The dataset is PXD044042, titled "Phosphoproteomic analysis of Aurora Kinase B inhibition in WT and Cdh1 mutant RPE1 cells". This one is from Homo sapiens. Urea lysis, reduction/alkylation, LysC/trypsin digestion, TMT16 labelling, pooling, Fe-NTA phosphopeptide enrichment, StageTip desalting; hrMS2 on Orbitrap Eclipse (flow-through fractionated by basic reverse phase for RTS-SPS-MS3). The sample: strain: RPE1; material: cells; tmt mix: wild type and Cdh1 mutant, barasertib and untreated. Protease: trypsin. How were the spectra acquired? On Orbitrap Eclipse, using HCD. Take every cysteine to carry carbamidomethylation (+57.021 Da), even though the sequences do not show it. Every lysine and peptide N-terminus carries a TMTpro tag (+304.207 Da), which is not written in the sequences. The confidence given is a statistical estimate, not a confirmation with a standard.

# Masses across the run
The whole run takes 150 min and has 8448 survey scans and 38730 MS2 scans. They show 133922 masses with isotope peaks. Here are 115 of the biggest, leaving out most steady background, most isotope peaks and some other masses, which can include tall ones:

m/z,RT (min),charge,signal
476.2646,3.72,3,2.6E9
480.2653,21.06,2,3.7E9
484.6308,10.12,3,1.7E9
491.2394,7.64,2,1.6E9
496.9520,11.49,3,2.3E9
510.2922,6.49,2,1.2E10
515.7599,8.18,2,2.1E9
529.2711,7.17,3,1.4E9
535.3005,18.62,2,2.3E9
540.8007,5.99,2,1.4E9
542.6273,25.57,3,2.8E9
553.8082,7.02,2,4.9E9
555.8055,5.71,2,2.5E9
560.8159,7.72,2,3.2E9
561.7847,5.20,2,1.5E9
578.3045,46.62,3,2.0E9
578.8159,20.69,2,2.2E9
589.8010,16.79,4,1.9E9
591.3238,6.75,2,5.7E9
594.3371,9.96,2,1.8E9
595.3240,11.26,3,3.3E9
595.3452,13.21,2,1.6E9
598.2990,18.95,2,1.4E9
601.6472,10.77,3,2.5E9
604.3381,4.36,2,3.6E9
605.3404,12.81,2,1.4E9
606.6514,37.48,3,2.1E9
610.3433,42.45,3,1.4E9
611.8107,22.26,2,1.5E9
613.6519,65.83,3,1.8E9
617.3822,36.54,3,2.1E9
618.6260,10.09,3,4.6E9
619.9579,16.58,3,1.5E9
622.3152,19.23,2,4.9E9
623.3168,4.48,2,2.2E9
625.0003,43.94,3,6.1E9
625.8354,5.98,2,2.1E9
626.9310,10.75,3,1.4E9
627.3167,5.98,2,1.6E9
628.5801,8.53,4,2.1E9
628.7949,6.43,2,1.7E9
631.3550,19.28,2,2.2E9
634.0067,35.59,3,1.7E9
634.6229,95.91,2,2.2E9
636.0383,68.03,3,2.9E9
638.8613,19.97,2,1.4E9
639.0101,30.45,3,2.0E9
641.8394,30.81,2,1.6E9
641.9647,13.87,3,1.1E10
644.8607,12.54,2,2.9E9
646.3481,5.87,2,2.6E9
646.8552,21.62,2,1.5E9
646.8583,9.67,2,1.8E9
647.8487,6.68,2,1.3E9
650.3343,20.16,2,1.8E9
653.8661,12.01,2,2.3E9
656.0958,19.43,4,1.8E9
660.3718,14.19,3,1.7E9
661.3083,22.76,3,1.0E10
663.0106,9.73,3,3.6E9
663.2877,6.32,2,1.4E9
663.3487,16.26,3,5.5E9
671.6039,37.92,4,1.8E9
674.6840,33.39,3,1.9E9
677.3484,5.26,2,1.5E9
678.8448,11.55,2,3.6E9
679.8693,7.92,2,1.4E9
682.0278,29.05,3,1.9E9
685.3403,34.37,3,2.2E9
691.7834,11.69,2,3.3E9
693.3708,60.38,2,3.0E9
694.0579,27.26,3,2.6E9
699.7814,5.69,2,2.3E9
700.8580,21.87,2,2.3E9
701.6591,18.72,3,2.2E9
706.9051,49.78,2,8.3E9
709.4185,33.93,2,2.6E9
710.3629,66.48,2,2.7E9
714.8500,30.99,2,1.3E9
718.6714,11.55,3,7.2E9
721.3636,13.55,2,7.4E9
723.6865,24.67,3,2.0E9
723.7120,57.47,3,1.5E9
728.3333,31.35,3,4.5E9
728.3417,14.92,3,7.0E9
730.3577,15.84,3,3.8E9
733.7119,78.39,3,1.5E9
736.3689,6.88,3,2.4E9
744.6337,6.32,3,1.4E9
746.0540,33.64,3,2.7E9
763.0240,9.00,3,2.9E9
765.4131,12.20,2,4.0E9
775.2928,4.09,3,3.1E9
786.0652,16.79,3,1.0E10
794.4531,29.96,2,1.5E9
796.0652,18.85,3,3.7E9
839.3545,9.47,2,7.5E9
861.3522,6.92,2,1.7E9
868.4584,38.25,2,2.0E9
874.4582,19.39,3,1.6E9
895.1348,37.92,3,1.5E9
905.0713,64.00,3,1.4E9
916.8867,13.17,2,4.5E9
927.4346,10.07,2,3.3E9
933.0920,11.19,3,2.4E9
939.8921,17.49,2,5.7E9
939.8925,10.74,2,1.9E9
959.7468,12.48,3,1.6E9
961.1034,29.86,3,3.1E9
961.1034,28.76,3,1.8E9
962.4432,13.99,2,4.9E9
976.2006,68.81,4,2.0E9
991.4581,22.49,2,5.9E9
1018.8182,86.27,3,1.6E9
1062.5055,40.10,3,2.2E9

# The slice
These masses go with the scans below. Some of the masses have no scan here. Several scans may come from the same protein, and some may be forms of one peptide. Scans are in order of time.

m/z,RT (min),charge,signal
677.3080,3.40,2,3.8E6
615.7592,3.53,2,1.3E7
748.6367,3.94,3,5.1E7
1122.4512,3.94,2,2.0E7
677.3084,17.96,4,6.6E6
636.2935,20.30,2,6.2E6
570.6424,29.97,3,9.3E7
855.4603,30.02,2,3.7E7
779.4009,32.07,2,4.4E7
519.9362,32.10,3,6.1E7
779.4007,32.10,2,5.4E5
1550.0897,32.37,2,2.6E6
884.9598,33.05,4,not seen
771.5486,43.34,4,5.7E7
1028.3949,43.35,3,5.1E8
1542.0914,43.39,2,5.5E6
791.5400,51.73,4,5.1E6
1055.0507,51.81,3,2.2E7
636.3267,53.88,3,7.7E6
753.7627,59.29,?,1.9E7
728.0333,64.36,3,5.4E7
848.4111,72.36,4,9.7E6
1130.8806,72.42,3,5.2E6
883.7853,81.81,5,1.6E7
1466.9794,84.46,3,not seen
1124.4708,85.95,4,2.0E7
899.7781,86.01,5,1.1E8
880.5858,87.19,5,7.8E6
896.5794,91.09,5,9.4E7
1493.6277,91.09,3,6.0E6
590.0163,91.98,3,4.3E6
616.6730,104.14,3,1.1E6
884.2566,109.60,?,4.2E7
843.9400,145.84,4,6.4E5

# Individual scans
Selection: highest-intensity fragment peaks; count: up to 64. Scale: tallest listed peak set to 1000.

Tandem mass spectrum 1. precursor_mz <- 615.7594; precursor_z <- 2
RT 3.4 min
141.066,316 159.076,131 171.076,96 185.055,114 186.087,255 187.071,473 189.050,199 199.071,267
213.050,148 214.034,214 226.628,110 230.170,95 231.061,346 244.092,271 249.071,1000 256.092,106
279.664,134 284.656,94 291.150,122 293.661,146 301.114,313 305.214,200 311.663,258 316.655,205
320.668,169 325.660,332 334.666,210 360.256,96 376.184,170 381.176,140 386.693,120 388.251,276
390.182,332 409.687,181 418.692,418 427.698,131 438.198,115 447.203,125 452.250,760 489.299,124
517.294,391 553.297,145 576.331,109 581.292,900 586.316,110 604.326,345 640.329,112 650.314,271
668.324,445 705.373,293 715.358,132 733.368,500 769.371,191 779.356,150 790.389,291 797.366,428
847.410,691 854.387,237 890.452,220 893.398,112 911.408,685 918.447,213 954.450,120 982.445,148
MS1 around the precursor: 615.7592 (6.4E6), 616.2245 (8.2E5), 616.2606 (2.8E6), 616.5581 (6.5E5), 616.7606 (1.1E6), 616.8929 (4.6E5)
What it could be:
  M(ox)ESEGGADD (prob. 99%)
Protein: Heterogeneous nuclear ribonucleoproteins C1/C2 (HNRNPC, P07910) (or a close relative)
Peak assignments: y2 = 249.071 | b2 = 581.292 | b1 = 452.250 | b6-64 = 847.410 | b6 = 911.408 | b4-64 = 733.368 | b3 = 668.324 | b4 = 797.366 | b2-64 = 517.294 | y2-18 = 231.061 | b3-64 = 604.326 | internal GGAD = 301.114 | b5-64 = 790.389 | b3-18 = 650.314 | internal EGG = 244.092 | internal GGA = 186.087 | b5 = 854.387 | b7-64 = 918.447 | intact tag = 305.214 | a4 = 769.371 | b4-18 = 779.356 | b7 = 982.445 | a2 = 553.297 | a7 = 954.450 | b6-18 = 893.398 | a3 = 640.329

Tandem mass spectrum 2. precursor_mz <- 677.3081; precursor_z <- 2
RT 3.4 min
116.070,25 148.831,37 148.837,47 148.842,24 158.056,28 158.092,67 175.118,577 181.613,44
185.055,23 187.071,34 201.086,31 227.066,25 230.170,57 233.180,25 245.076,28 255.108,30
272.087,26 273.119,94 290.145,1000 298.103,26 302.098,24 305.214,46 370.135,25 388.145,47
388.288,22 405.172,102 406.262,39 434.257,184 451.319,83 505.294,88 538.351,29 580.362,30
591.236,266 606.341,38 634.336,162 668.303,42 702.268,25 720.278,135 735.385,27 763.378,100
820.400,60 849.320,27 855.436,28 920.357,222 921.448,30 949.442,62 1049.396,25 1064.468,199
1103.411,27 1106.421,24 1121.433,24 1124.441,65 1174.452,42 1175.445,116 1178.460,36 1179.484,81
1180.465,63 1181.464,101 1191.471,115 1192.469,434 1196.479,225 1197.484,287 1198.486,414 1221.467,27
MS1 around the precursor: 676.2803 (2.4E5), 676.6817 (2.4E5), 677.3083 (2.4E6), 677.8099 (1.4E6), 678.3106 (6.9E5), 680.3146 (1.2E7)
What it could be:
  EAEEGEDDR (prob. 99%)
Protein: Heterogeneous nuclear ribonucleoproteins C1/C2 (HNRNPC, P07910) (or a close relative)
Peak assignments: y2 = 290.145 | y1 = 175.118 | y5 = 591.236 | y8 = 920.357 | b7 = 1064.468 | b1 = 434.257 | b3 = 634.336 | y6 = 720.278 | y3 = 405.172 | b4 = 763.378 | y2-17 = 273.119 | b2 = 505.294 | b8 = 1179.484 | y1-17 = 158.092 | b6 = 949.442 | b5 = 820.400 | y3-17 = 388.145 | intact tag = 305.214 | prec-18^2+ = 668.303 | a1 = 406.262 | a3 = 606.341 | internal EG = 187.071 | internal AE = 201.086 | a6 = 921.448 | internal ED = 245.076 | y7 = 849.320 | a4 = 735.385 | y6-18 = 702.268 | internal ED-18 = 227.066 | internal GED = 302.098

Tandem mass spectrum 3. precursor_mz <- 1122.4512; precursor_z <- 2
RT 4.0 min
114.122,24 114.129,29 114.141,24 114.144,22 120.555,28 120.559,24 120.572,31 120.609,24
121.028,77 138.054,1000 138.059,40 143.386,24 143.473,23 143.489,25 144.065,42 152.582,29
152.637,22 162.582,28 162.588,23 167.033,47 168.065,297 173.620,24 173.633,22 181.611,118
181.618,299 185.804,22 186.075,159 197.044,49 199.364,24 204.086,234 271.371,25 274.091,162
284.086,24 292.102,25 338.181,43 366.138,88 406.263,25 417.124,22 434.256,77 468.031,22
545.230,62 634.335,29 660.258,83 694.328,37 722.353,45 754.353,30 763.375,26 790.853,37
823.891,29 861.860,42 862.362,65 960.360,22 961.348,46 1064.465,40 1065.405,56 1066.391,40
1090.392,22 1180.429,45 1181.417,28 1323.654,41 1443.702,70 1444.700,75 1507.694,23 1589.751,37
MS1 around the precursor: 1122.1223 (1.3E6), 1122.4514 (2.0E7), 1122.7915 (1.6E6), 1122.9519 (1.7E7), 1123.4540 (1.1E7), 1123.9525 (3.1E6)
Relative to scan 2, the neutral mass is about 890.29 Da heavier. Shared peaks include scan 2's b1, b3, b4 and b7. Moved by the same mass: that scan's y1 to 1065.405 (y10 here), y2 to 1180.429 (y11 here).
What it could be:
  EAEEGEDDRDSANGEDDS (prob. 90%)
Protein: Heterogeneous nuclear ribonucleoproteins C1/C2 (HNRNPC, P07910)
Peak assignments: b1 = 434.256 | b13^2+ isotope = 862.362 | y10 = 1065.405 | y11 = 1180.429 | b13^2+ = 861.860 | b7 = 1064.465 | b3 = 634.335 | b4 = 763.375 | a1 = 406.263

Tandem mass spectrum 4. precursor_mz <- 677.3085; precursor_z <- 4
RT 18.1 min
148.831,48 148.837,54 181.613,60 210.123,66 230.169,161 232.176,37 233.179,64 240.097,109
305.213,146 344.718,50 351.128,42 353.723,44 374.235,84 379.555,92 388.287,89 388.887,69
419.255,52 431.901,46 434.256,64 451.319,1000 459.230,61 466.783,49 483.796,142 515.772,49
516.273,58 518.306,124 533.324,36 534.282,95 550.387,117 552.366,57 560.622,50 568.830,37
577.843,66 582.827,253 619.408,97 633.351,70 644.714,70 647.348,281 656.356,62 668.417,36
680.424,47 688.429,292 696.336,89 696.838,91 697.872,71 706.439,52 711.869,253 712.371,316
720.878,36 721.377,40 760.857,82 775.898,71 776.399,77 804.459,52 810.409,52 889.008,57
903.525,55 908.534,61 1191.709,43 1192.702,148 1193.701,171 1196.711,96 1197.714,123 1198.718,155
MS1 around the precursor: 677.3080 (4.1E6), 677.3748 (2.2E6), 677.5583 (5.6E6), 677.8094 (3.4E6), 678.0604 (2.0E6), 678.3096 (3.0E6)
What it could be:
  NDKS(ph)EEEQSS(ph)SS(ph)VK (prob. 45%)
  NDKS(ph)EEEQS(ph)SSS(ph)VK (prob. 40%)
  NDKS(ph)EEEQSS(ph)S(ph)SVK (prob. 5%)
Positional isomers that this scan does not fully resolve.
Protein: Heterogeneous nuclear ribonucleoproteins C1/C2 (HNRNPC, P07910)
Peak assignments (first sequence): y1 = 451.319 | b7-98^2+ isotope = 712.371 | b6-98^2+ = 647.348 | b5-98^2+ = 582.827 | b7-98^2+ = 711.869 | intact tag = 305.213 | b3^2+ = 483.796 | b4-98^2+ = 518.306 | y2 = 550.387 | y3-98 = 619.408 | b2 = 534.282 | b6^2+ isotope = 696.838 | b6^2+ = 696.336 | b7^2+ = 760.857 | b8-98^2+ isotope = 776.399 | b8-98^2+ = 775.898 | b2-18 = 516.273 | b1 = 419.255 | y4-98 = 706.439 | y4-98^2+ = 353.723

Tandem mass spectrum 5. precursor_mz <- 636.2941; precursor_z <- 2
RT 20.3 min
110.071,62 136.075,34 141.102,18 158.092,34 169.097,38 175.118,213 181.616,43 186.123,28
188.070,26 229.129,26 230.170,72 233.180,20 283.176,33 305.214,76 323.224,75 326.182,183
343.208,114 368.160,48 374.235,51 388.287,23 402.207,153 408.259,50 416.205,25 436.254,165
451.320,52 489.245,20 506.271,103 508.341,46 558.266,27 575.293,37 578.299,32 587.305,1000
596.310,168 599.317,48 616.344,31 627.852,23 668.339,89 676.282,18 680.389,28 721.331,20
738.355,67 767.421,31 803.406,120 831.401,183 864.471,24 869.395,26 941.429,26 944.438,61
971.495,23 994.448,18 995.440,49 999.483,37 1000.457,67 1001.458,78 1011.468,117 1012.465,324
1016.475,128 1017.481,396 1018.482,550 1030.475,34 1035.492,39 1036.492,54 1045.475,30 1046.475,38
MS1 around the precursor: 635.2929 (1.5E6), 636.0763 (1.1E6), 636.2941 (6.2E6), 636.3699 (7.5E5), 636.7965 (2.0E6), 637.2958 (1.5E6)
What it could be:
  MYS(ph)YPAR (prob. 99%)
Protein: Heterogeneous nuclear ribonucleoproteins C1/C2 (HNRNPC, P07910)
Peak assignments: prec-98^2+ = 587.305 | y1 = 175.118 | b4-98 = 831.401 | y3-17 = 326.182 | b1 = 436.254 | y3 = 343.208 | y4 = 506.271 | b3-98 = 668.339 | intact tag = 305.214 | y6-98 = 738.355 | a1 = 408.259 | b2 = 599.317 | internal PA = 169.097 | y5-98 = 575.293 | b6-98 = 999.483 | imm Y = 136.075 | y1-17 = 158.092 | y2-17 = 229.129 | y4-17 = 489.245 | internal PA-28 = 141.102

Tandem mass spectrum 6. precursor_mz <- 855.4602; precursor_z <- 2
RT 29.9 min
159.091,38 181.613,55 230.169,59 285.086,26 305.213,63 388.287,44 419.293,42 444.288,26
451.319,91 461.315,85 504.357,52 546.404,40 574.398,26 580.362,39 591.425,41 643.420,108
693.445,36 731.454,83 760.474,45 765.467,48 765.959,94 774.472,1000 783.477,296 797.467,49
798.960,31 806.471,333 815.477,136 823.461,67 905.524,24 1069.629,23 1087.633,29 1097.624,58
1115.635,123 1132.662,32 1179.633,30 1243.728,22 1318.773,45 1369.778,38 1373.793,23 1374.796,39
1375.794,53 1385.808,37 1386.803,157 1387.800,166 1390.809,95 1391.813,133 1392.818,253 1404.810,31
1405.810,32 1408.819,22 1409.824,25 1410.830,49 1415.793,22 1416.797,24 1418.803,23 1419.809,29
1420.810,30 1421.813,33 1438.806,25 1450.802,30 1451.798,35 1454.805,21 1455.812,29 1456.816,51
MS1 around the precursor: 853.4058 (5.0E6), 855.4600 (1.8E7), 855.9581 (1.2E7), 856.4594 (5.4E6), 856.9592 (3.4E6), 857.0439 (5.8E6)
What it could be:
  RLS(ph)M(ox)EIEK (prob. 99%)
Protein: Merlin (NF2, P35240)
Peak assignments: prec-98^2+ = 806.471 | b3-98 = 643.420 | y1 = 451.319 | b1 = 461.315 | prec-64^2+ = 823.461 | intact tag = 305.213 | a2 = 546.404 | y2 = 580.362 | y3 = 693.445 | b2 = 574.398 | y5-64 = 905.524

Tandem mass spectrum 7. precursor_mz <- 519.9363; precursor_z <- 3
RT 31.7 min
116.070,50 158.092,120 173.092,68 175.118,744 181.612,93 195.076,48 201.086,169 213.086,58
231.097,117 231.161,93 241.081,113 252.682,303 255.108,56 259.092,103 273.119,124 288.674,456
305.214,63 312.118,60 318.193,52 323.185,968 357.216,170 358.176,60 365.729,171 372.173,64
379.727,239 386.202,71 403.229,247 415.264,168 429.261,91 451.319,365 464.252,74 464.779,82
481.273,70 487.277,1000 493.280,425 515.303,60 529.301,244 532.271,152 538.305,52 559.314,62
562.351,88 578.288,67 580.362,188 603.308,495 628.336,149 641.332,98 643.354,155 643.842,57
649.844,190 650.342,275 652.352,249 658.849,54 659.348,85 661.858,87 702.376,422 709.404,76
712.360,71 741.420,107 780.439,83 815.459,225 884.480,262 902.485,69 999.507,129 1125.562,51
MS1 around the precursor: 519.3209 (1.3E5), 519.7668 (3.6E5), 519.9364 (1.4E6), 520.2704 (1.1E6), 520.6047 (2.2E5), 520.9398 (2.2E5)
What it could be:
  RDS(ph)IVAELDR (prob. 99%)
Protein: Coatomer subunit epsilon (COPE, O14579)
Peak assignments: prec-98^3+ = 487.277 | b3-98^2+ = 323.185 | y1 = 175.118 | y5 = 603.308 | b2^2+ = 288.674 | y6 = 702.376 | y8-98 = 884.480 | y3 = 403.229 | b7-98^2+ = 529.301 | b4-98^2+ = 379.727 | y7 = 815.459 | internal AE = 201.086 | b9-98^2+ = 643.354 | y4 = 532.271 | y9-98 = 999.507 | y2-17 = 273.119 | y1-17 = 158.092 | b1^2+ = 231.161 | b5-98^2+ = 429.261 | b6-98^2+ = 464.779 | y3-17 = 386.202 | internal AE-28 = 173.092 | b7^2+ = 578.288 | b3^2+ = 372.173 | intact tag = 305.214 | b2-17 = 559.314

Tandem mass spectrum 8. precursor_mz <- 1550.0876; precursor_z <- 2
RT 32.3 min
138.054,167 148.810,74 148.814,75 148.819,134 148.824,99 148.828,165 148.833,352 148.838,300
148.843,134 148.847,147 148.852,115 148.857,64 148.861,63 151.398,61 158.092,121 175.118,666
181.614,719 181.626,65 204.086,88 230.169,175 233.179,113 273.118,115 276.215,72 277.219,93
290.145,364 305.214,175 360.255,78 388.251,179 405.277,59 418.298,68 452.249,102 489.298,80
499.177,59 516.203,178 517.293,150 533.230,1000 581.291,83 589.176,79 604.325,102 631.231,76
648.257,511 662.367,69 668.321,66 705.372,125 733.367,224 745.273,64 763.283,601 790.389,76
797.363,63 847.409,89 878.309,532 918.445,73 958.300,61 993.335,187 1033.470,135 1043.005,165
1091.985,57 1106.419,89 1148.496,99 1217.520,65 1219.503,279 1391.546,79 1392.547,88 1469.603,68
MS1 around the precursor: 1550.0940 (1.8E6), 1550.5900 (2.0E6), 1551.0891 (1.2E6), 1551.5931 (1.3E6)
Against scan 1, the neutral mass is about 1868.66 Da heavier. Recurring here: scan 1's b1, b2, b3 and b4.
What it could be:
  M(ox)ESEGGADDS(ph)AEEGDLLDDDDNEDR (prob. 98%)
Protein: Heterogeneous nuclear ribonucleoproteins C1/C2 (HNRNPC, P07910)
Peak assignments: y4 = 533.230 | y1 = 175.118 | y6 = 763.283 | y7 = 878.309 | y5 = 648.257 | y2 = 290.145 | y10 = 1219.503 | b4-64 = 733.367 | y8 = 993.335 | y4-17 = 516.203 | intact tag = 305.214 | b2-64 = 517.293 | b8-64 = 1033.470 | y1-17 = 158.092 | y2-17 = 273.118 | b1 = 452.249 | b3-64 = 604.325 | b9-64 = 1148.496 | y9 = 1106.419 | b6-64 = 847.409 | y12 isotope = 1392.547 | b2 = 581.291 | y12 = 1391.546 | b5-64 = 790.389 | y5-17 = 631.231 | b7-64 = 918.445 | b3 = 668.321 | y6-18 = 745.273 | b4 = 797.363

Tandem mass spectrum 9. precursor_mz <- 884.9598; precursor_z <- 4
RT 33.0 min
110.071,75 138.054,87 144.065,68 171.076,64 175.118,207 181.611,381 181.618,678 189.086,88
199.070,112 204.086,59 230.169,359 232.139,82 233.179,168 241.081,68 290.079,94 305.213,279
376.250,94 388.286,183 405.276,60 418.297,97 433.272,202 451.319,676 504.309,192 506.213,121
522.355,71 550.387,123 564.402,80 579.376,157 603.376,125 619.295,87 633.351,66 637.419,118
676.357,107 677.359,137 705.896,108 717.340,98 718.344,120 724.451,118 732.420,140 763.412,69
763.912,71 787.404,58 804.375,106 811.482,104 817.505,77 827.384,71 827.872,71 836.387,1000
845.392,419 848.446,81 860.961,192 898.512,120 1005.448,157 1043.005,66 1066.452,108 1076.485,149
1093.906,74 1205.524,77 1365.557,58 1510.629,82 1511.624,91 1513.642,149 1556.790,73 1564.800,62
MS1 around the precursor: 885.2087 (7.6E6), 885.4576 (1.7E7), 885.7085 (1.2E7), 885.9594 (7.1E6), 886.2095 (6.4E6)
What it could be:
  QAVEMKNDKS(ph)EEEQSSSSVK (prob. 95%)
Protein: Heterogeneous nuclear ribonucleoproteins C1/C2 (HNRNPC, P07910)
Peak assignments: y1 = 451.319 | intact tag = 305.213 | b1 = 433.272 | b2 = 504.309 | b4 = 732.420 | b3 = 603.376 | y2 = 550.387 | y6 = 898.512 | y3 = 637.419 | y4 = 724.451 | y5 = 811.482 | a1 = 405.276

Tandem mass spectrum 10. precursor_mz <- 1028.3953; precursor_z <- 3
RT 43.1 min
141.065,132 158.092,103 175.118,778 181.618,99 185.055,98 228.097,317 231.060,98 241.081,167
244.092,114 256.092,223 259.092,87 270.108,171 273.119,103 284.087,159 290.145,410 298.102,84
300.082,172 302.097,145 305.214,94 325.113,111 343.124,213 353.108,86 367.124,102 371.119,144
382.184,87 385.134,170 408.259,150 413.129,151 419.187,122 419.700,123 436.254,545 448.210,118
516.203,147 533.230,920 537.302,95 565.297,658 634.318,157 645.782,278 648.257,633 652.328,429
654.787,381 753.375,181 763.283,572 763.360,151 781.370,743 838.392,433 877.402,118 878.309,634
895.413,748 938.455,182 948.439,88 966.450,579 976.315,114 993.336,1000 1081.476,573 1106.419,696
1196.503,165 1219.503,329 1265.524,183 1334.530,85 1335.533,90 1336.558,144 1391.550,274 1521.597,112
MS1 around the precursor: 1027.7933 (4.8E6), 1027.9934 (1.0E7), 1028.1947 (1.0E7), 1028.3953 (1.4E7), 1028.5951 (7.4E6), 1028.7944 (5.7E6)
Against scan 8, this peptide measures about 16.00 Da lighter. Shared peaks include scan 8's y4, y5, y6, y7, y8, y9, y10 and y12. Shifted by that mass: that scan's b1 to 436.254, b2 to 565.297, b3 to 652.328, b4 to 781.370.
What it could be:
  MESEGGADDS(ph)AEEGDLLDDDDNEDR (prob. 99%)
Protein: Heterogeneous nuclear ribonucleoproteins C1/C2 (HNRNPC, P07910)
Peak assignments: y8 = 993.336 | y4 = 533.230 | y1 = 175.118 | b6 = 895.413 | b4 = 781.370 | y9 = 1106.419 | b2 = 565.297 | y7 = 878.309 | y5 = 648.257 | b7 = 966.450 | b8 = 1081.476 | y6 = 763.283 | b1 = 436.254 | b5 = 838.392 | b3 = 652.328 | y2 = 290.145 | y10 = 1219.503 | y12 = 1391.550 | b10-98 = 1265.524 | a7 = 938.455 | a4 = 753.375 | internal EE-18 = 241.081 | b9 = 1196.503 | b3-18 = 634.318 | b4-18 = 763.360 | a1 = 408.259 | y4-17 = 516.203 | internal ADD = 302.097 | b11-98 = 1336.558 | y3 = 419.187 | b6-18 = 877.402 | internal NE = 244.092 | y8-17 = 976.315 | y1-17 = 158.092 | y2-17 = 273.119 | internal DD = 231.060 | a2 = 537.302 | intact tag = 305.214 | y11 isotope = 1335.533 | b7-18 = 948.439 | internal EE = 259.092 | y11 = 1334.530

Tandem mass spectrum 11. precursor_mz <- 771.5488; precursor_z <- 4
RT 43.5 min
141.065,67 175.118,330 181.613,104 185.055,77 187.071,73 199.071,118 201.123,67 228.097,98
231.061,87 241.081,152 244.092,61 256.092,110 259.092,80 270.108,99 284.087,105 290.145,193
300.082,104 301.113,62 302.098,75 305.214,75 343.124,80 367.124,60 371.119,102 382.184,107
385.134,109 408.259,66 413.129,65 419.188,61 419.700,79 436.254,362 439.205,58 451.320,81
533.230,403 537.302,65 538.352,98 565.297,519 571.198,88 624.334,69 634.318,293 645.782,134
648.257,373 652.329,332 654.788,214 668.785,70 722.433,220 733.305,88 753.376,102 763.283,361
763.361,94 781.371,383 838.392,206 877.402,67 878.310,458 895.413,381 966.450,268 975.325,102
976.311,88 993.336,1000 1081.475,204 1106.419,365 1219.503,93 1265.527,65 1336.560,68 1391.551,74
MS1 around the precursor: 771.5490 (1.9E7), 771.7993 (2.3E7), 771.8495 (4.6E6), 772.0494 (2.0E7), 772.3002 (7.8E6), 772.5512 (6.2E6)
The same neutral mass as scan 10, in a different charge state and at about the same time. Recurring here: scan 10's y4, y5, y6, y7, y8, y9, y10 and y12.
What it could be:
  MESEGGADDS(ph)AEEGDLLDDDDNEDR (prob. 99%)
Protein: Heterogeneous nuclear ribonucleoproteins C1/C2 (HNRNPC, P07910)
Peak assignments: y8 = 993.336 | b2 = 565.297 | y7 = 878.310 | y4 = 533.230 | b4 = 781.371 | b6 = 895.413 | y5 = 648.257 | y9 = 1106.419 | b1 = 436.254 | y6 = 763.283 | b3 = 652.329 | y1 = 175.118 | b3-18 = 634.318 | b7 = 966.450 | b5 = 838.392 | b8 = 1081.475 | y2 = 290.145 | internal EE-18 = 241.081 | a4 = 753.376 | y8-18 = 975.325 | b4-18 = 763.361 | y10 = 1219.503 | y8-17 = 976.311 | internal DD = 231.061 | internal EE = 259.092 | intact tag = 305.214 | internal ADD = 302.098 | y12 = 1391.551 | internal EG = 187.071 | a3 = 624.334 | b11-98 = 1336.560 | b6-18 = 877.402 | a1 = 408.259 | b10-98 = 1265.527 | a2 = 537.302 | internal GGAD = 301.113 | internal NE = 244.092 | y3 = 419.188

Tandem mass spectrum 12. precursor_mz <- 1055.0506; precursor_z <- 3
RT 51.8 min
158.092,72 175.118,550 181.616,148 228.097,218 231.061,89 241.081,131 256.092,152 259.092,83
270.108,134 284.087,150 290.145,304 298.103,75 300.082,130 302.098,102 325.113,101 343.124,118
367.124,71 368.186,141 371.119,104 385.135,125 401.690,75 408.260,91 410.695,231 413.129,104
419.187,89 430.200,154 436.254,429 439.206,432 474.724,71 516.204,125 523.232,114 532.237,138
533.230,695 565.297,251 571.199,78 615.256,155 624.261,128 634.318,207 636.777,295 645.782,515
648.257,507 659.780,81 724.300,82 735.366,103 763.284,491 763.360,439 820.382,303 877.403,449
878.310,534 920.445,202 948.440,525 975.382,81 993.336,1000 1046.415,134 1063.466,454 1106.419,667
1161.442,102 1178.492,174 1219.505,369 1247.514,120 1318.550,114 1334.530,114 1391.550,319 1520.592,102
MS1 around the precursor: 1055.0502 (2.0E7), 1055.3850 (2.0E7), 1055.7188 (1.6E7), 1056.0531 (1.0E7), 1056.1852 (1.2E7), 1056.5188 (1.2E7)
Relative to scan 11, this peptide measures about 79.96 Da heavier. The peaks in common include that scan's y4, y5, y6, y7, y8, y9, y10 and y12. Moved by the same mass: scan 11's b6 to 975.382, b7 to 1046.415, b8 to 1161.442.
What it could be:
  MES(ph)EGGADDS(ph)AEEGDLLDDDDNEDR (prob. 99%)
Protein: Heterogeneous nuclear ribonucleoproteins C1/C2 (HNRNPC, P07910)
Peak assignments: y8 = 993.336 | y4 = 533.230 | y9 = 1106.419 | y1 = 175.118 | y7 = 878.310 | b7-98 = 948.440 | y5 = 648.257 | y6 = 763.284 | b8-98 = 1063.466 | b6-98 = 877.403 | b4-98 = 763.360 | b1 = 436.254 | y10 = 1219.505 | y12 = 1391.550 | y2 = 290.145 | b5-98 = 820.382 | b2 = 565.297 | b3-98 = 634.318 | b9-98 = 1178.492 | b7 = 1046.415 | internal EE-18 = 241.081 | y4-17 = 516.204 | y11 = 1334.530 | b8 = 1161.442 | y13 = 1520.592 | internal ADD = 302.098 | a1 = 408.260 | y3 = 419.187 | internal DD = 231.061 | internal EE = 259.092 | b6 = 975.382 | y1-17 = 158.092

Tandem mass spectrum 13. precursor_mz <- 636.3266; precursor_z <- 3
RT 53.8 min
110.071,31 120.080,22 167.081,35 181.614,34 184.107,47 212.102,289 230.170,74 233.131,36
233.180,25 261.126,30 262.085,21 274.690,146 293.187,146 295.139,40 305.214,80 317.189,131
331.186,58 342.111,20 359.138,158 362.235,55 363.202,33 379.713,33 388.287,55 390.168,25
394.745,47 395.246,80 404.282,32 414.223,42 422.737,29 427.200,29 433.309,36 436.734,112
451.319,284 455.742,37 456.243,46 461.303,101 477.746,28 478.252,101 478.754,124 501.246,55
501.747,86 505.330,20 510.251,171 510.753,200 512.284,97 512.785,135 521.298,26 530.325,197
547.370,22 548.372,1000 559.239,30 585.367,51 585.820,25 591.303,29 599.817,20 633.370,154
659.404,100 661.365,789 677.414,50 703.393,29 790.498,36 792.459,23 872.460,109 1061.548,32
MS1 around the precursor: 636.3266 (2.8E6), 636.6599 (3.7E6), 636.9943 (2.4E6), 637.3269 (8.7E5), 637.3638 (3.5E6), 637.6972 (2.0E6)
What it could be:
  GVS(ph)MPNM(ox)LEPK (prob. 99%)
Protein: Actin-binding LIM protein 1 (ABLIM1, O14639)
Peak assignments: y2 = 548.372 | b4-98 = 661.365 | internal PN = 212.102 | y1 = 451.319 | b3-98 = 530.325 | internal PNM(ox) = 359.138 | y2^2+ = 274.690 | b6-98 = 872.460 | b2 = 461.303 | y3-18 = 659.404 | intact tag = 305.214 | b1 = 362.235 | y3 = 677.414 | internal PN-28 = 184.107 | y4 = 790.498 | internal M(ox)L-28 = 233.131 | a2 = 433.309 | internal M(ox)L = 261.126 | internal M(ox)LE = 390.168 | internal NM(ox) = 262.085

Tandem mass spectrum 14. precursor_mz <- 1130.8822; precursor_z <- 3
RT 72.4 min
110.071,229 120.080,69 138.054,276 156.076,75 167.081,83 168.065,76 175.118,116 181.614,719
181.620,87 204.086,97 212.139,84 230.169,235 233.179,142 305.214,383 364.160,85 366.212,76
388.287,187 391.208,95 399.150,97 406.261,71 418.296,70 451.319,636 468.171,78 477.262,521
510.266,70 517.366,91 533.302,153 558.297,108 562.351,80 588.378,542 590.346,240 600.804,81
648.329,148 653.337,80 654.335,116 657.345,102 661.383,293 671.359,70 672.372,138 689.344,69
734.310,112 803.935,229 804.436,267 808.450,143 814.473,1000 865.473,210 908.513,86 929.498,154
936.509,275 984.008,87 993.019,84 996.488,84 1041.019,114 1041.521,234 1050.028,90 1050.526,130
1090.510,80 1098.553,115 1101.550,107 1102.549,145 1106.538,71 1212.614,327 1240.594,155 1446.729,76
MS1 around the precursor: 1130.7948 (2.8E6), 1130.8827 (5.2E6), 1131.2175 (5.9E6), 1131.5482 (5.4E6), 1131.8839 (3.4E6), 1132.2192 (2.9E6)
What it could be:
  GDLAFGAPGPRPPS(ph)PFDDPADDPEHK (prob. 99%)
Protein: Mediator of RNA polymerase II transcription subunit 12 (MED12, Q93074)
Peak assignments: y4 = 814.473 | y1 = 451.319 | y2 = 588.378 | b2 = 477.262 | intact tag = 305.214 | y8 = 1212.614 | b4 = 661.383 | b7 = 936.509 | b14-98^2+ isotope = 804.436 | b3 = 590.346 | b18-98^2+ isotope = 1041.521 | imm H = 110.071 | b14-98^2+ = 803.935 | b6 = 865.473 | y5 = 929.498 | b5 = 808.450 | b11^2+ = 672.372 | b18-98^2+ = 1041.019 | internal DDPA = 399.150 | a7 = 908.513 | internal PEH = 364.160 | a3 = 562.351 | imm F = 120.080

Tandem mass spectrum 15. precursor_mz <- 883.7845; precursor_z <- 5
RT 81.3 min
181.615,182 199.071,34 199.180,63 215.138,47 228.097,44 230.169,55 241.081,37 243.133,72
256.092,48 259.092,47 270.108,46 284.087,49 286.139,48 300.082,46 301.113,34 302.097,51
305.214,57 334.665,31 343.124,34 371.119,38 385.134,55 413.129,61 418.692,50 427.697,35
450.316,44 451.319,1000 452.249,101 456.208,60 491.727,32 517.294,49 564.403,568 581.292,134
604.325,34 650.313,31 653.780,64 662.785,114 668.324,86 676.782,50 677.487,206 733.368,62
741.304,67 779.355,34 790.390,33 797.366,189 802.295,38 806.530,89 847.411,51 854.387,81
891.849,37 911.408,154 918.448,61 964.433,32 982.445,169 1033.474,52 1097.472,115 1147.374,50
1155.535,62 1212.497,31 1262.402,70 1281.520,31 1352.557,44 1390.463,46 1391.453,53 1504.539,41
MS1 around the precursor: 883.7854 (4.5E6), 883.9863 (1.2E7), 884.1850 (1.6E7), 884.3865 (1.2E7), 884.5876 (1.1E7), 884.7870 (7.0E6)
Compared with scan 8, this peptide measures about 1315.73 Da heavier. Recurring here: scan 8's b1, b2, b3 and b4.
What it could be:
  M(ox)ESEGGADDS(ph)AEEGDLLDDDDNEDRGDDQLELIK (prob. 90%)
Protein: Heterogeneous nuclear ribonucleoproteins C1/C2 (HNRNPC, P07910)
Peak assignments: y1 = 451.319 | y2 = 564.403 | y3 = 677.487 | b4 = 797.366 | b7 = 982.445 | b6 = 911.408 | b2 = 581.292 | b8 = 1097.472 | b1 = 452.249 | y4 = 806.530 | b3 = 668.324 | b5 = 854.387 | internal LE = 243.133 | b4-64 = 733.368 | b7-64 = 918.448 | intact tag = 305.214 | b8-64 = 1033.474 | internal ADD = 302.097 | b6-64 = 847.411 | b2-64 = 517.294 | internal GDL = 286.139 | internal LE-28 = 215.138 | internal EE = 259.092 | b11-98 = 1352.557 | internal EE-18 = 241.081 | b4-18 = 779.355 | b3-64 = 604.325 | internal GGAD = 301.113 | b5-64 = 790.390 | b7-18 = 964.433 | b3-18 = 650.313 | b9 = 1212.497 | b10-98 = 1281.520

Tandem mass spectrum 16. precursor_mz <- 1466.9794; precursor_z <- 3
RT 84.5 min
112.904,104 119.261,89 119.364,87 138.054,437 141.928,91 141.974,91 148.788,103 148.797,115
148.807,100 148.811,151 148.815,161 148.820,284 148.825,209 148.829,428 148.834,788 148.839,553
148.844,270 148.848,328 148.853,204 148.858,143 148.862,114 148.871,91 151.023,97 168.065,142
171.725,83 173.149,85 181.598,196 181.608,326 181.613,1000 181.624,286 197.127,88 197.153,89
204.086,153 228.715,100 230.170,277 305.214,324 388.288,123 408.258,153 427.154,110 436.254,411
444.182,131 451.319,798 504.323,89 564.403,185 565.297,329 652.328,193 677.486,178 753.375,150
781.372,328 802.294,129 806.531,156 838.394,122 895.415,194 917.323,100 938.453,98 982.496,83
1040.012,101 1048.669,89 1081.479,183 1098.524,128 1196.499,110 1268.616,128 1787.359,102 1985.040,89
Compared with scan 15, this peptide measures about 15.97 Da lighter. Recurring here: scan 15's y1, y2, y3 and y4. Shifted by that mass: that scan's b8 to 1081.479.
What it could be:
  MESEGGADDS(ph)AEEGDLLDDDDNEDRGDDQLELIK (prob. 90%)
Protein: Heterogeneous nuclear ribonucleoproteins C1/C2 (HNRNPC, P07910)
Peak assignments: y1 = 451.319 | b1 = 436.254 | b2 = 565.297 | b4 = 781.372 | intact tag = 305.214 | b6 = 895.415 | b3 = 652.328 | y2 = 564.403 | b8 = 1081.479 | y3 = 677.486 | y4 = 806.531 | a1 = 408.258 | a4 = 753.375 | internal DRGD = 444.182 | b5 = 838.394 | b9 = 1196.499 | y15^2+ = 1040.012 | y14^2+ = 982.496

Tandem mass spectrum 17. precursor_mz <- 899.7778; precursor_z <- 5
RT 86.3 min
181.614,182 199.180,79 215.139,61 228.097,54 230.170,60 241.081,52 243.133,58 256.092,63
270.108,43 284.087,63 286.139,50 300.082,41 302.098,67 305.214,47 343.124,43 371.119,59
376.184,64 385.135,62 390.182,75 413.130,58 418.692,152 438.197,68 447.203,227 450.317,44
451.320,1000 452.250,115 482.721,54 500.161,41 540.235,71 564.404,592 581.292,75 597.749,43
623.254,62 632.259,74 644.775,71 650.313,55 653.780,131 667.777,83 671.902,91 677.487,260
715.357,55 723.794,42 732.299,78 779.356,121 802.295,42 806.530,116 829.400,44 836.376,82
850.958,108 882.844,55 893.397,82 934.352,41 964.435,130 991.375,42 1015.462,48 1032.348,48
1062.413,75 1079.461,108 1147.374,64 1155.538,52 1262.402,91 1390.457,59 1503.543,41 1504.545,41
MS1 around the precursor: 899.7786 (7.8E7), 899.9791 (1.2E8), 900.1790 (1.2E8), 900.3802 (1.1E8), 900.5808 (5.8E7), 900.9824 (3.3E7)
Relative to scan 15, the neutral mass is about 79.97 Da heavier. Shared peaks include scan 15's b1, b2, y1, y2, y3 and y4. Moved by the same mass: scan 15's b5 to 934.352, b6 to 991.375, b7 to 1062.413.
What it could be:
  M(ox)ES(ph)EGGADDS(ph)AEEGDLLDDDDNEDRGDDQLELIK (prob. 90%)
Protein: Heterogeneous nuclear ribonucleoproteins C1/C2 (HNRNPC, P07910)
Peak assignments: y1 = 451.320 | y2 = 564.404 | y3 = 677.487 | b7-98 = 964.435 | b4-98 = 779.356 | y4 = 806.530 | b1 = 452.250 | b8-98 = 1079.461 | b5-98 = 836.376 | b6-98 = 893.397 | b2 = 581.292 | b7 = 1062.413 | internal ADD = 302.098 | internal LE-28 = 215.139 | internal LE = 243.133 | b3-98 = 650.313 | internal GDL = 286.139 | intact tag = 305.214 | b6 = 991.375 | b5 = 934.352

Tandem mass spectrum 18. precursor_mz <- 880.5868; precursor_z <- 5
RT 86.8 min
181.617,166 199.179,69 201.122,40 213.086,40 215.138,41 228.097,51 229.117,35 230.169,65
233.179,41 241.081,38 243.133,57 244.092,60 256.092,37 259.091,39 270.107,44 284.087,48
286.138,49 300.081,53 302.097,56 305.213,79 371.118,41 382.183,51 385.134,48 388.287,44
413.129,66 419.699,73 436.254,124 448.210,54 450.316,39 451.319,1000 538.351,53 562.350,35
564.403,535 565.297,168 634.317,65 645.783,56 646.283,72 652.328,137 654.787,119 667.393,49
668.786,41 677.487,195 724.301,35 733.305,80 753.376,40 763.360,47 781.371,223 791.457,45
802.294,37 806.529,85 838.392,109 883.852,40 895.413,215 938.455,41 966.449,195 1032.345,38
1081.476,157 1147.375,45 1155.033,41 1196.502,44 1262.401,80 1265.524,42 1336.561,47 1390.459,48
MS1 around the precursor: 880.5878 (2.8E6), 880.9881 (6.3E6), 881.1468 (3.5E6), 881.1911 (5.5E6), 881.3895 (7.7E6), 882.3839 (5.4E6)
Same neutral mass as scan 16, in a different charge state, but 2 min later. Shared peaks include that scan's b5, b6, b8, b9, y1, y2, y3 and y4.
What it could be:
  MESEGGADDS(ph)AEEGDLLDDDDNEDRGDDQLELIK (prob. 90%)
Protein: Heterogeneous nuclear ribonucleoproteins C1/C2 (HNRNPC, P07910)
Peak assignments: y1 = 451.319 | y2 = 564.403 | b4 = 781.371 | b6 = 895.413 | y3 = 677.487 | b7 = 966.449 | b2 = 565.297 | b8 = 1081.476 | b3 = 652.328 | b1 = 436.254 | b5 = 838.392 | y4 = 806.529 | intact tag = 305.213 | b3-18 = 634.317 | internal NE = 244.092 | internal LE = 243.133 | internal ADD = 302.097 | internal GDL = 286.138 | b4-18 = 763.360 | b11-98 = 1336.561 | b9 = 1196.502 | b10-98 = 1265.524 | a7 = 938.455 | internal LE-28 = 215.138 | y17^2+ = 1155.033 | internal DL-28 = 201.122 | a4 = 753.376 | internal EE = 259.091 | internal EE-18 = 241.081 | internal DL = 229.117

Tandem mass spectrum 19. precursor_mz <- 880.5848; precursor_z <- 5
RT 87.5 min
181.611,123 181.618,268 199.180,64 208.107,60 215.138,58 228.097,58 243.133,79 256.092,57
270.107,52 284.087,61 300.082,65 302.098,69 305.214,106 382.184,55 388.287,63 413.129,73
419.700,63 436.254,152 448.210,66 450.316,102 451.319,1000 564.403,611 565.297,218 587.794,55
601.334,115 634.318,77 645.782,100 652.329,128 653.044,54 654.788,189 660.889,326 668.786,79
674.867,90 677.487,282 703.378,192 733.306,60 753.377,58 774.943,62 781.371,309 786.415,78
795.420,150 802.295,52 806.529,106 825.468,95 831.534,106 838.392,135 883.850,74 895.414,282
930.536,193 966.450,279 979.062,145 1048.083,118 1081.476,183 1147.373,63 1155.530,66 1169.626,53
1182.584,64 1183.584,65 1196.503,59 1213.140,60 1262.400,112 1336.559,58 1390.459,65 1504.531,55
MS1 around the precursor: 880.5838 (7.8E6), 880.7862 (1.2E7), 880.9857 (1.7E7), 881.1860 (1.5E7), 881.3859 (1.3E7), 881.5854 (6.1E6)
Same precursor as scan 18. Recurring here: that scan's b6, b7, b8, b9, y1, y2, y3 and y4.
What it could be:
  MESEGGADDS(ph)AEEGDLLDDDDNEDRGDDQLELIK (prob. 90%)
Protein: Heterogeneous nuclear ribonucleoproteins C1/C2 (HNRNPC, P07910)
Peak assignments: y1 = 451.319 | y2 = 564.403 | b4 = 781.371 | b6 = 895.414 | y3 = 677.487 | b7 = 966.450 | b2 = 565.297 | b8 = 1081.476 | b1 = 436.254 | b5 = 838.392 | b3 = 652.329 | intact tag = 305.214 | y4 = 806.529 | internal LE = 243.133 | b3-18 = 634.318 | internal ADD = 302.098 | b9 = 1196.503 | internal LE-28 = 215.138 | a4 = 753.377 | b11-98 = 1336.559

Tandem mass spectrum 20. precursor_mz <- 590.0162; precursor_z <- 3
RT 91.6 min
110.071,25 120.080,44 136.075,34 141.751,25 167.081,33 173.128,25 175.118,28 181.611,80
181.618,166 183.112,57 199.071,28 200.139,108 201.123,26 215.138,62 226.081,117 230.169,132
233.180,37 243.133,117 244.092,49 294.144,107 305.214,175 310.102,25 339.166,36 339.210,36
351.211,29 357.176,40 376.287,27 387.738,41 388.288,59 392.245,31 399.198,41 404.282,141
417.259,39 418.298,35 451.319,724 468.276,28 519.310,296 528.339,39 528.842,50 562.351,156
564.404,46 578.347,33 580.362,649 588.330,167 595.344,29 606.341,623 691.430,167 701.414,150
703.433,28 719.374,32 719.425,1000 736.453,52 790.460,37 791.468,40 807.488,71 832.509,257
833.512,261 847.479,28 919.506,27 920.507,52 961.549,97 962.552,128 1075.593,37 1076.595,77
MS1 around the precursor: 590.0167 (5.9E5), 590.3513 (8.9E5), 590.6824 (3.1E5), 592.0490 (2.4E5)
What it could be:
  VDSLLENLEK (prob. 99%)
Protein: Heterogeneous nuclear ribonucleoproteins C1/C2 (HNRNPC, P07910) (or a close relative)
Peak assignments: b4 = 719.425 | y1 = 451.319 | y2 = 580.362 | b3 = 606.341 | b2 = 519.310 | b5 isotope = 833.512 | b5 = 832.509 | intact tag = 305.214 | a4 = 691.430 | b3-18 = 588.330 | y2-18 = 562.351 | b4-18 = 701.414 | b1 = 404.282 | internal EN-18 = 226.081 | internal LE = 243.133 | b6 = 961.549 | y4 = 807.488 | internal LE-28 = 215.138 | internal SL-18 = 183.112 | internal EN = 244.092 | internal LEN = 357.176 | y4-17 = 790.460 | b7 = 1075.593 | internal LEN-18 = 339.166 | a3 = 578.347 | a1 = 376.287 | y5-17 = 919.506 | internal SL = 201.123 | internal SL-28 = 173.128

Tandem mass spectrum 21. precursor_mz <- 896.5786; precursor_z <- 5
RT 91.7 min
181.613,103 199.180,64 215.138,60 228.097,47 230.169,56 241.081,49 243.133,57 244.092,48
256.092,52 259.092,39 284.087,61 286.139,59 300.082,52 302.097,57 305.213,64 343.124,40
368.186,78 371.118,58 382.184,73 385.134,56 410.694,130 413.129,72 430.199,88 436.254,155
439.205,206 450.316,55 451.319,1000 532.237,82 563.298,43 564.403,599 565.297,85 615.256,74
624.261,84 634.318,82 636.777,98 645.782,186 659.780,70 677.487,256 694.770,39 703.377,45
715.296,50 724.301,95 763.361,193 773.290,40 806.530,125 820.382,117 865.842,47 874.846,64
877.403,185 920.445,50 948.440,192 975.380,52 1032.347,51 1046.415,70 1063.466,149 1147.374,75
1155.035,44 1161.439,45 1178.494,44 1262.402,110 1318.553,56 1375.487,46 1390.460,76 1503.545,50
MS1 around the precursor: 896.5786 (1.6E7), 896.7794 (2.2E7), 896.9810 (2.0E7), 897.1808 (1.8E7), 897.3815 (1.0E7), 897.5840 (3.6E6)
Against scan 16, the neutral mass is about 79.94 Da heavier. Shared peaks include that scan's b1, b2, y1, y2, y3 and y4. Shifted by that mass: scan 16's b8 to 1161.439.
What it could be:
  MES(ph)EGGADDS(ph)AEEGDLLDDDDNEDRGDDQLELIK (prob. 90%)
Protein: Heterogeneous nuclear ribonucleoproteins C1/C2 (HNRNPC, P07910)
Peak assignments: y1 = 451.319 | y2 = 564.403 | y3 = 677.487 | b4-98 = 763.361 | b7-98 = 948.440 | b6-98 = 877.403 | b1 = 436.254 | b8-98 = 1063.466 | y4 = 806.530 | b5-98 = 820.382 | b2 = 565.297 | b3-98 = 634.318 | b7 = 1046.415 | intact tag = 305.213 | internal LE-28 = 215.138 | internal GDL = 286.139 | internal LE = 243.133 | internal ADD = 302.097 | b6 = 975.380 | internal EE-18 = 241.081 | internal NE = 244.092 | b8 = 1161.439 | y17^2+ = 1155.035 | b9-98 = 1178.494 | internal EE = 259.092

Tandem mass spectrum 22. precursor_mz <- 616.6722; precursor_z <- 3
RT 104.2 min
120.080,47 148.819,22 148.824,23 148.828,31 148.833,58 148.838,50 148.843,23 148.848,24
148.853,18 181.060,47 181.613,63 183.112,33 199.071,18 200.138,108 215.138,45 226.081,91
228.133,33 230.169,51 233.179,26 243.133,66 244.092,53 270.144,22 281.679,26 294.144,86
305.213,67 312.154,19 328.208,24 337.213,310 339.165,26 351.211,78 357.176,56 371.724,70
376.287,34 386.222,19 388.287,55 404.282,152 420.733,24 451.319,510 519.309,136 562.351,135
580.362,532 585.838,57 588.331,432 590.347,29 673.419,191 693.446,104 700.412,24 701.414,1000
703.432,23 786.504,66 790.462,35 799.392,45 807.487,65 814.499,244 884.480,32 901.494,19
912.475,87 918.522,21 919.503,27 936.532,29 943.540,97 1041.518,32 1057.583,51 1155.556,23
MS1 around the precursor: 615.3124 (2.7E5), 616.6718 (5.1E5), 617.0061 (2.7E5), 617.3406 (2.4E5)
Against scan 20, this peptide measures about 79.97 Da heavier. The peaks in common include scan 20's b1, b2, y1, y2 and y4. Moved by the same mass: scan 20's b4 to 799.392, b5 to 912.475, b6 to 1041.518, b7 to 1155.556.
What it could be:
  VDS(ph)LLENLEK (prob. 99%)
Protein: Heterogeneous nuclear ribonucleoproteins C1/C2 (HNRNPC, P07910) (or a close relative)
Peak assignments: b4-98 = 701.414 | y2 = 580.362 | y1 = 451.319 | b3-98 = 588.331 | b5-98 = 814.499 | b1 = 404.282 | b2 = 519.309 | y2-18 = 562.351 | internal NL-28 = 200.138 | y3 = 693.446 | b6-98 = 943.540 | internal EN-18 = 226.081 | b5 = 912.475 | intact tag = 305.213 | internal LE = 243.133 | y4 = 807.487 | internal LEN = 357.176 | internal EN = 244.092 | b7-98 = 1057.583 | b4 = 799.392 | internal LE-28 = 215.138 | y4-17 = 790.462 | a1 = 376.287 | internal NL = 228.133 | b6 = 1041.518 | a5 = 884.480 | y5 = 936.532 | y5-17 = 919.503 | y2-18^2+ = 281.679 | internal LEN-18 = 339.165 | b7 = 1155.556 | y5-18 = 918.522

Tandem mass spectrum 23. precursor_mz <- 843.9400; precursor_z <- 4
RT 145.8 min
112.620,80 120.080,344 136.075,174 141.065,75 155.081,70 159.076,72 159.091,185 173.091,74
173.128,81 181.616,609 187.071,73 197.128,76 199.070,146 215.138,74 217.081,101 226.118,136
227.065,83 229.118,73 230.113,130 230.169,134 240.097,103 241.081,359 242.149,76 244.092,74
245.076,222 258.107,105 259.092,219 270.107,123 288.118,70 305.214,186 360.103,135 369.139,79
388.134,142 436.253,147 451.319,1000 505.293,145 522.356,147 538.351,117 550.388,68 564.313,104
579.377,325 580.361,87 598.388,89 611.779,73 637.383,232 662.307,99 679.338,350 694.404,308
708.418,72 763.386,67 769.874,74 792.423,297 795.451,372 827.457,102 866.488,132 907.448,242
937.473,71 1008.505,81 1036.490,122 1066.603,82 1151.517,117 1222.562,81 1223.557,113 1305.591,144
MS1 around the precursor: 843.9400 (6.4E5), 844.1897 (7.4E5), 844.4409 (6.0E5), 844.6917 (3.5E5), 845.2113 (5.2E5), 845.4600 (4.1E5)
What it could be:
  MQDLDEDATLTQLATAWVSLATGGEK (prob. 99%)
Protein: Coatomer subunit epsilon (COPE, O14579)
Peak assignments: y1 = 451.319 | y5 = 795.451 | b3 = 679.338 | y4 = 694.404 | b4 = 792.423 | b5 = 907.448 | y3 = 637.383 | internal DE = 245.076 | intact tag = 305.214 | imm W = 159.091 | b1 = 436.253 | b9-18 = 1305.591 | internal DED = 360.103 | y6 = 866.488 | internal TQ = 230.113 | internal DAT-18 = 270.107 | b6 = 1036.490 | b7 = 1151.517 | b8 isotope = 1223.557 | b2 = 564.313 | internal DE-28 = 217.081 | b3-17 = 662.307 | y2 = 580.361 | internal DE-18 = 227.065 | y8 = 1066.603 | b8 = 1222.562 | internal TL-18 = 197.128 | internal QL = 242.149 | internal TG-18 = 141.065 | internal QD = 244.092 | internal TL = 215.138 | internal AT = 173.091 | internal DA = 187.071 | internal DL = 229.118 | internal TG = 159.076 | internal AT-18 = 155.081 | internal DAT = 288.118

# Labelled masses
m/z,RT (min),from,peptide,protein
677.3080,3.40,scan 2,EAEEGEDDR,HNRNPC (or a close relative)
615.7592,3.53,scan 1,M(ox)ESEGGADD,HNRNPC (or a close relative)
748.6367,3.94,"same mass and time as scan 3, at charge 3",EAEEGEDDRDSANGEDDS,HNRNPC
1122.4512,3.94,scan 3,EAEEGEDDRDSANGEDDS,HNRNPC
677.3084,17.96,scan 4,NDKS(ph)EEEQSS(ph)SS(ph)VK (site uncertain),HNRNPC
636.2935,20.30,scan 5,MYS(ph)YPAR,HNRNPC
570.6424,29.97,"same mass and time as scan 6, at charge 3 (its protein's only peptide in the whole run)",RLS(ph)M(ox)EIEK,NF2 (rests on one peptide)
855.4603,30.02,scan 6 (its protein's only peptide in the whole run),RLS(ph)M(ox)EIEK,NF2 (rests on one peptide)
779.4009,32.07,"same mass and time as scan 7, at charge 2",RDS(ph)IVAELDR,COPE
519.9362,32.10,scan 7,RDS(ph)IVAELDR,COPE
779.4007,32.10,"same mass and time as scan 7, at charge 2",RDS(ph)IVAELDR,COPE
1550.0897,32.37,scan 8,M(ox)ESEGGADDS(ph)AEEGDLLDDDDNEDR,HNRNPC
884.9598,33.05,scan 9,QAVEMKNDKS(ph)EEEQSSSSVK,HNRNPC
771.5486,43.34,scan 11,MESEGGADDS(ph)AEEGDLLDDDDNEDR,HNRNPC
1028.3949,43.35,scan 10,MESEGGADDS(ph)AEEGDLLDDDDNEDR,HNRNPC
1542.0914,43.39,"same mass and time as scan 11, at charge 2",MESEGGADDS(ph)AEEGDLLDDDDNEDR,HNRNPC
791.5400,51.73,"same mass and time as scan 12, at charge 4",MES(ph)EGGADDS(ph)AEEGDLLDDDDNEDR,HNRNPC
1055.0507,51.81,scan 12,MES(ph)EGGADDS(ph)AEEGDLLDDDDNEDR,HNRNPC
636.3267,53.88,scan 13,GVS(ph)MPNM(ox)LEPK,ABLIM1
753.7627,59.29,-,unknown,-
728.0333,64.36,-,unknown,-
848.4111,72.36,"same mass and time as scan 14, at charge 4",GDLAFGAPGPRPPS(ph)PFDDPADDPEHK,MED12
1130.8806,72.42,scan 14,GDLAFGAPGPRPPS(ph)PFDDPADDPEHK,MED12
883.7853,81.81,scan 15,M(ox)ESEGGADDS(ph)AEEGDLLDDDDNEDRGDDQLELIK,HNRNPC
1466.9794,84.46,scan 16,MESEGGADDS(ph)AEEGDLLDDDDNEDRGDDQLELIK,HNRNPC
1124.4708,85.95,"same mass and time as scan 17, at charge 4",M(ox)ES(ph)EGGADDS(ph)AEEGDLLDDDDNEDRGDDQLELIK,HNRNPC
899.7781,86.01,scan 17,M(ox)ES(ph)EGGADDS(ph)AEEGDLLDDDDNEDRGDDQLELIK,HNRNPC
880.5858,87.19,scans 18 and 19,MESEGGADDS(ph)AEEGDLLDDDDNEDRGDDQLELIK,HNRNPC
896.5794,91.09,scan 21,MES(ph)EGGADDS(ph)AEEGDLLDDDDNEDRGDDQLELIK,HNRNPC
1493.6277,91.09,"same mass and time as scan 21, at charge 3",MES(ph)EGGADDS(ph)AEEGDLLDDDDNEDRGDDQLELIK,HNRNPC
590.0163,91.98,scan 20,VDSLLENLEK,HNRNPC (or a close relative)
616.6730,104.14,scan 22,VDS(ph)LLENLEK,HNRNPC (or a close relative)
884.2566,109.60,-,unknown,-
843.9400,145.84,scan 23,MQDLDEDATLTQLATAWVSLATGGEK,COPE

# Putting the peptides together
- Scans 1, 2, 3, 4, 5, 8, 9, 10, 11, 12, 15, 16, 17, 18, 19, 20, 21 and 22: 9 peptides of Heterogeneous nuclear ribonucleoproteins C1/C2 (HNRNPC, P07910). These scans cover residues 136-142, 207-216, 224-243, 251-284 and 289-306 of its 306 residues. 3 of the peptides could also come from a close relative.
- Scans 7 and 23: 2 peptides of Coatomer subunit epsilon (COPE, O14579). These scans cover residues 97-106 and 172-197 of its 308 residues.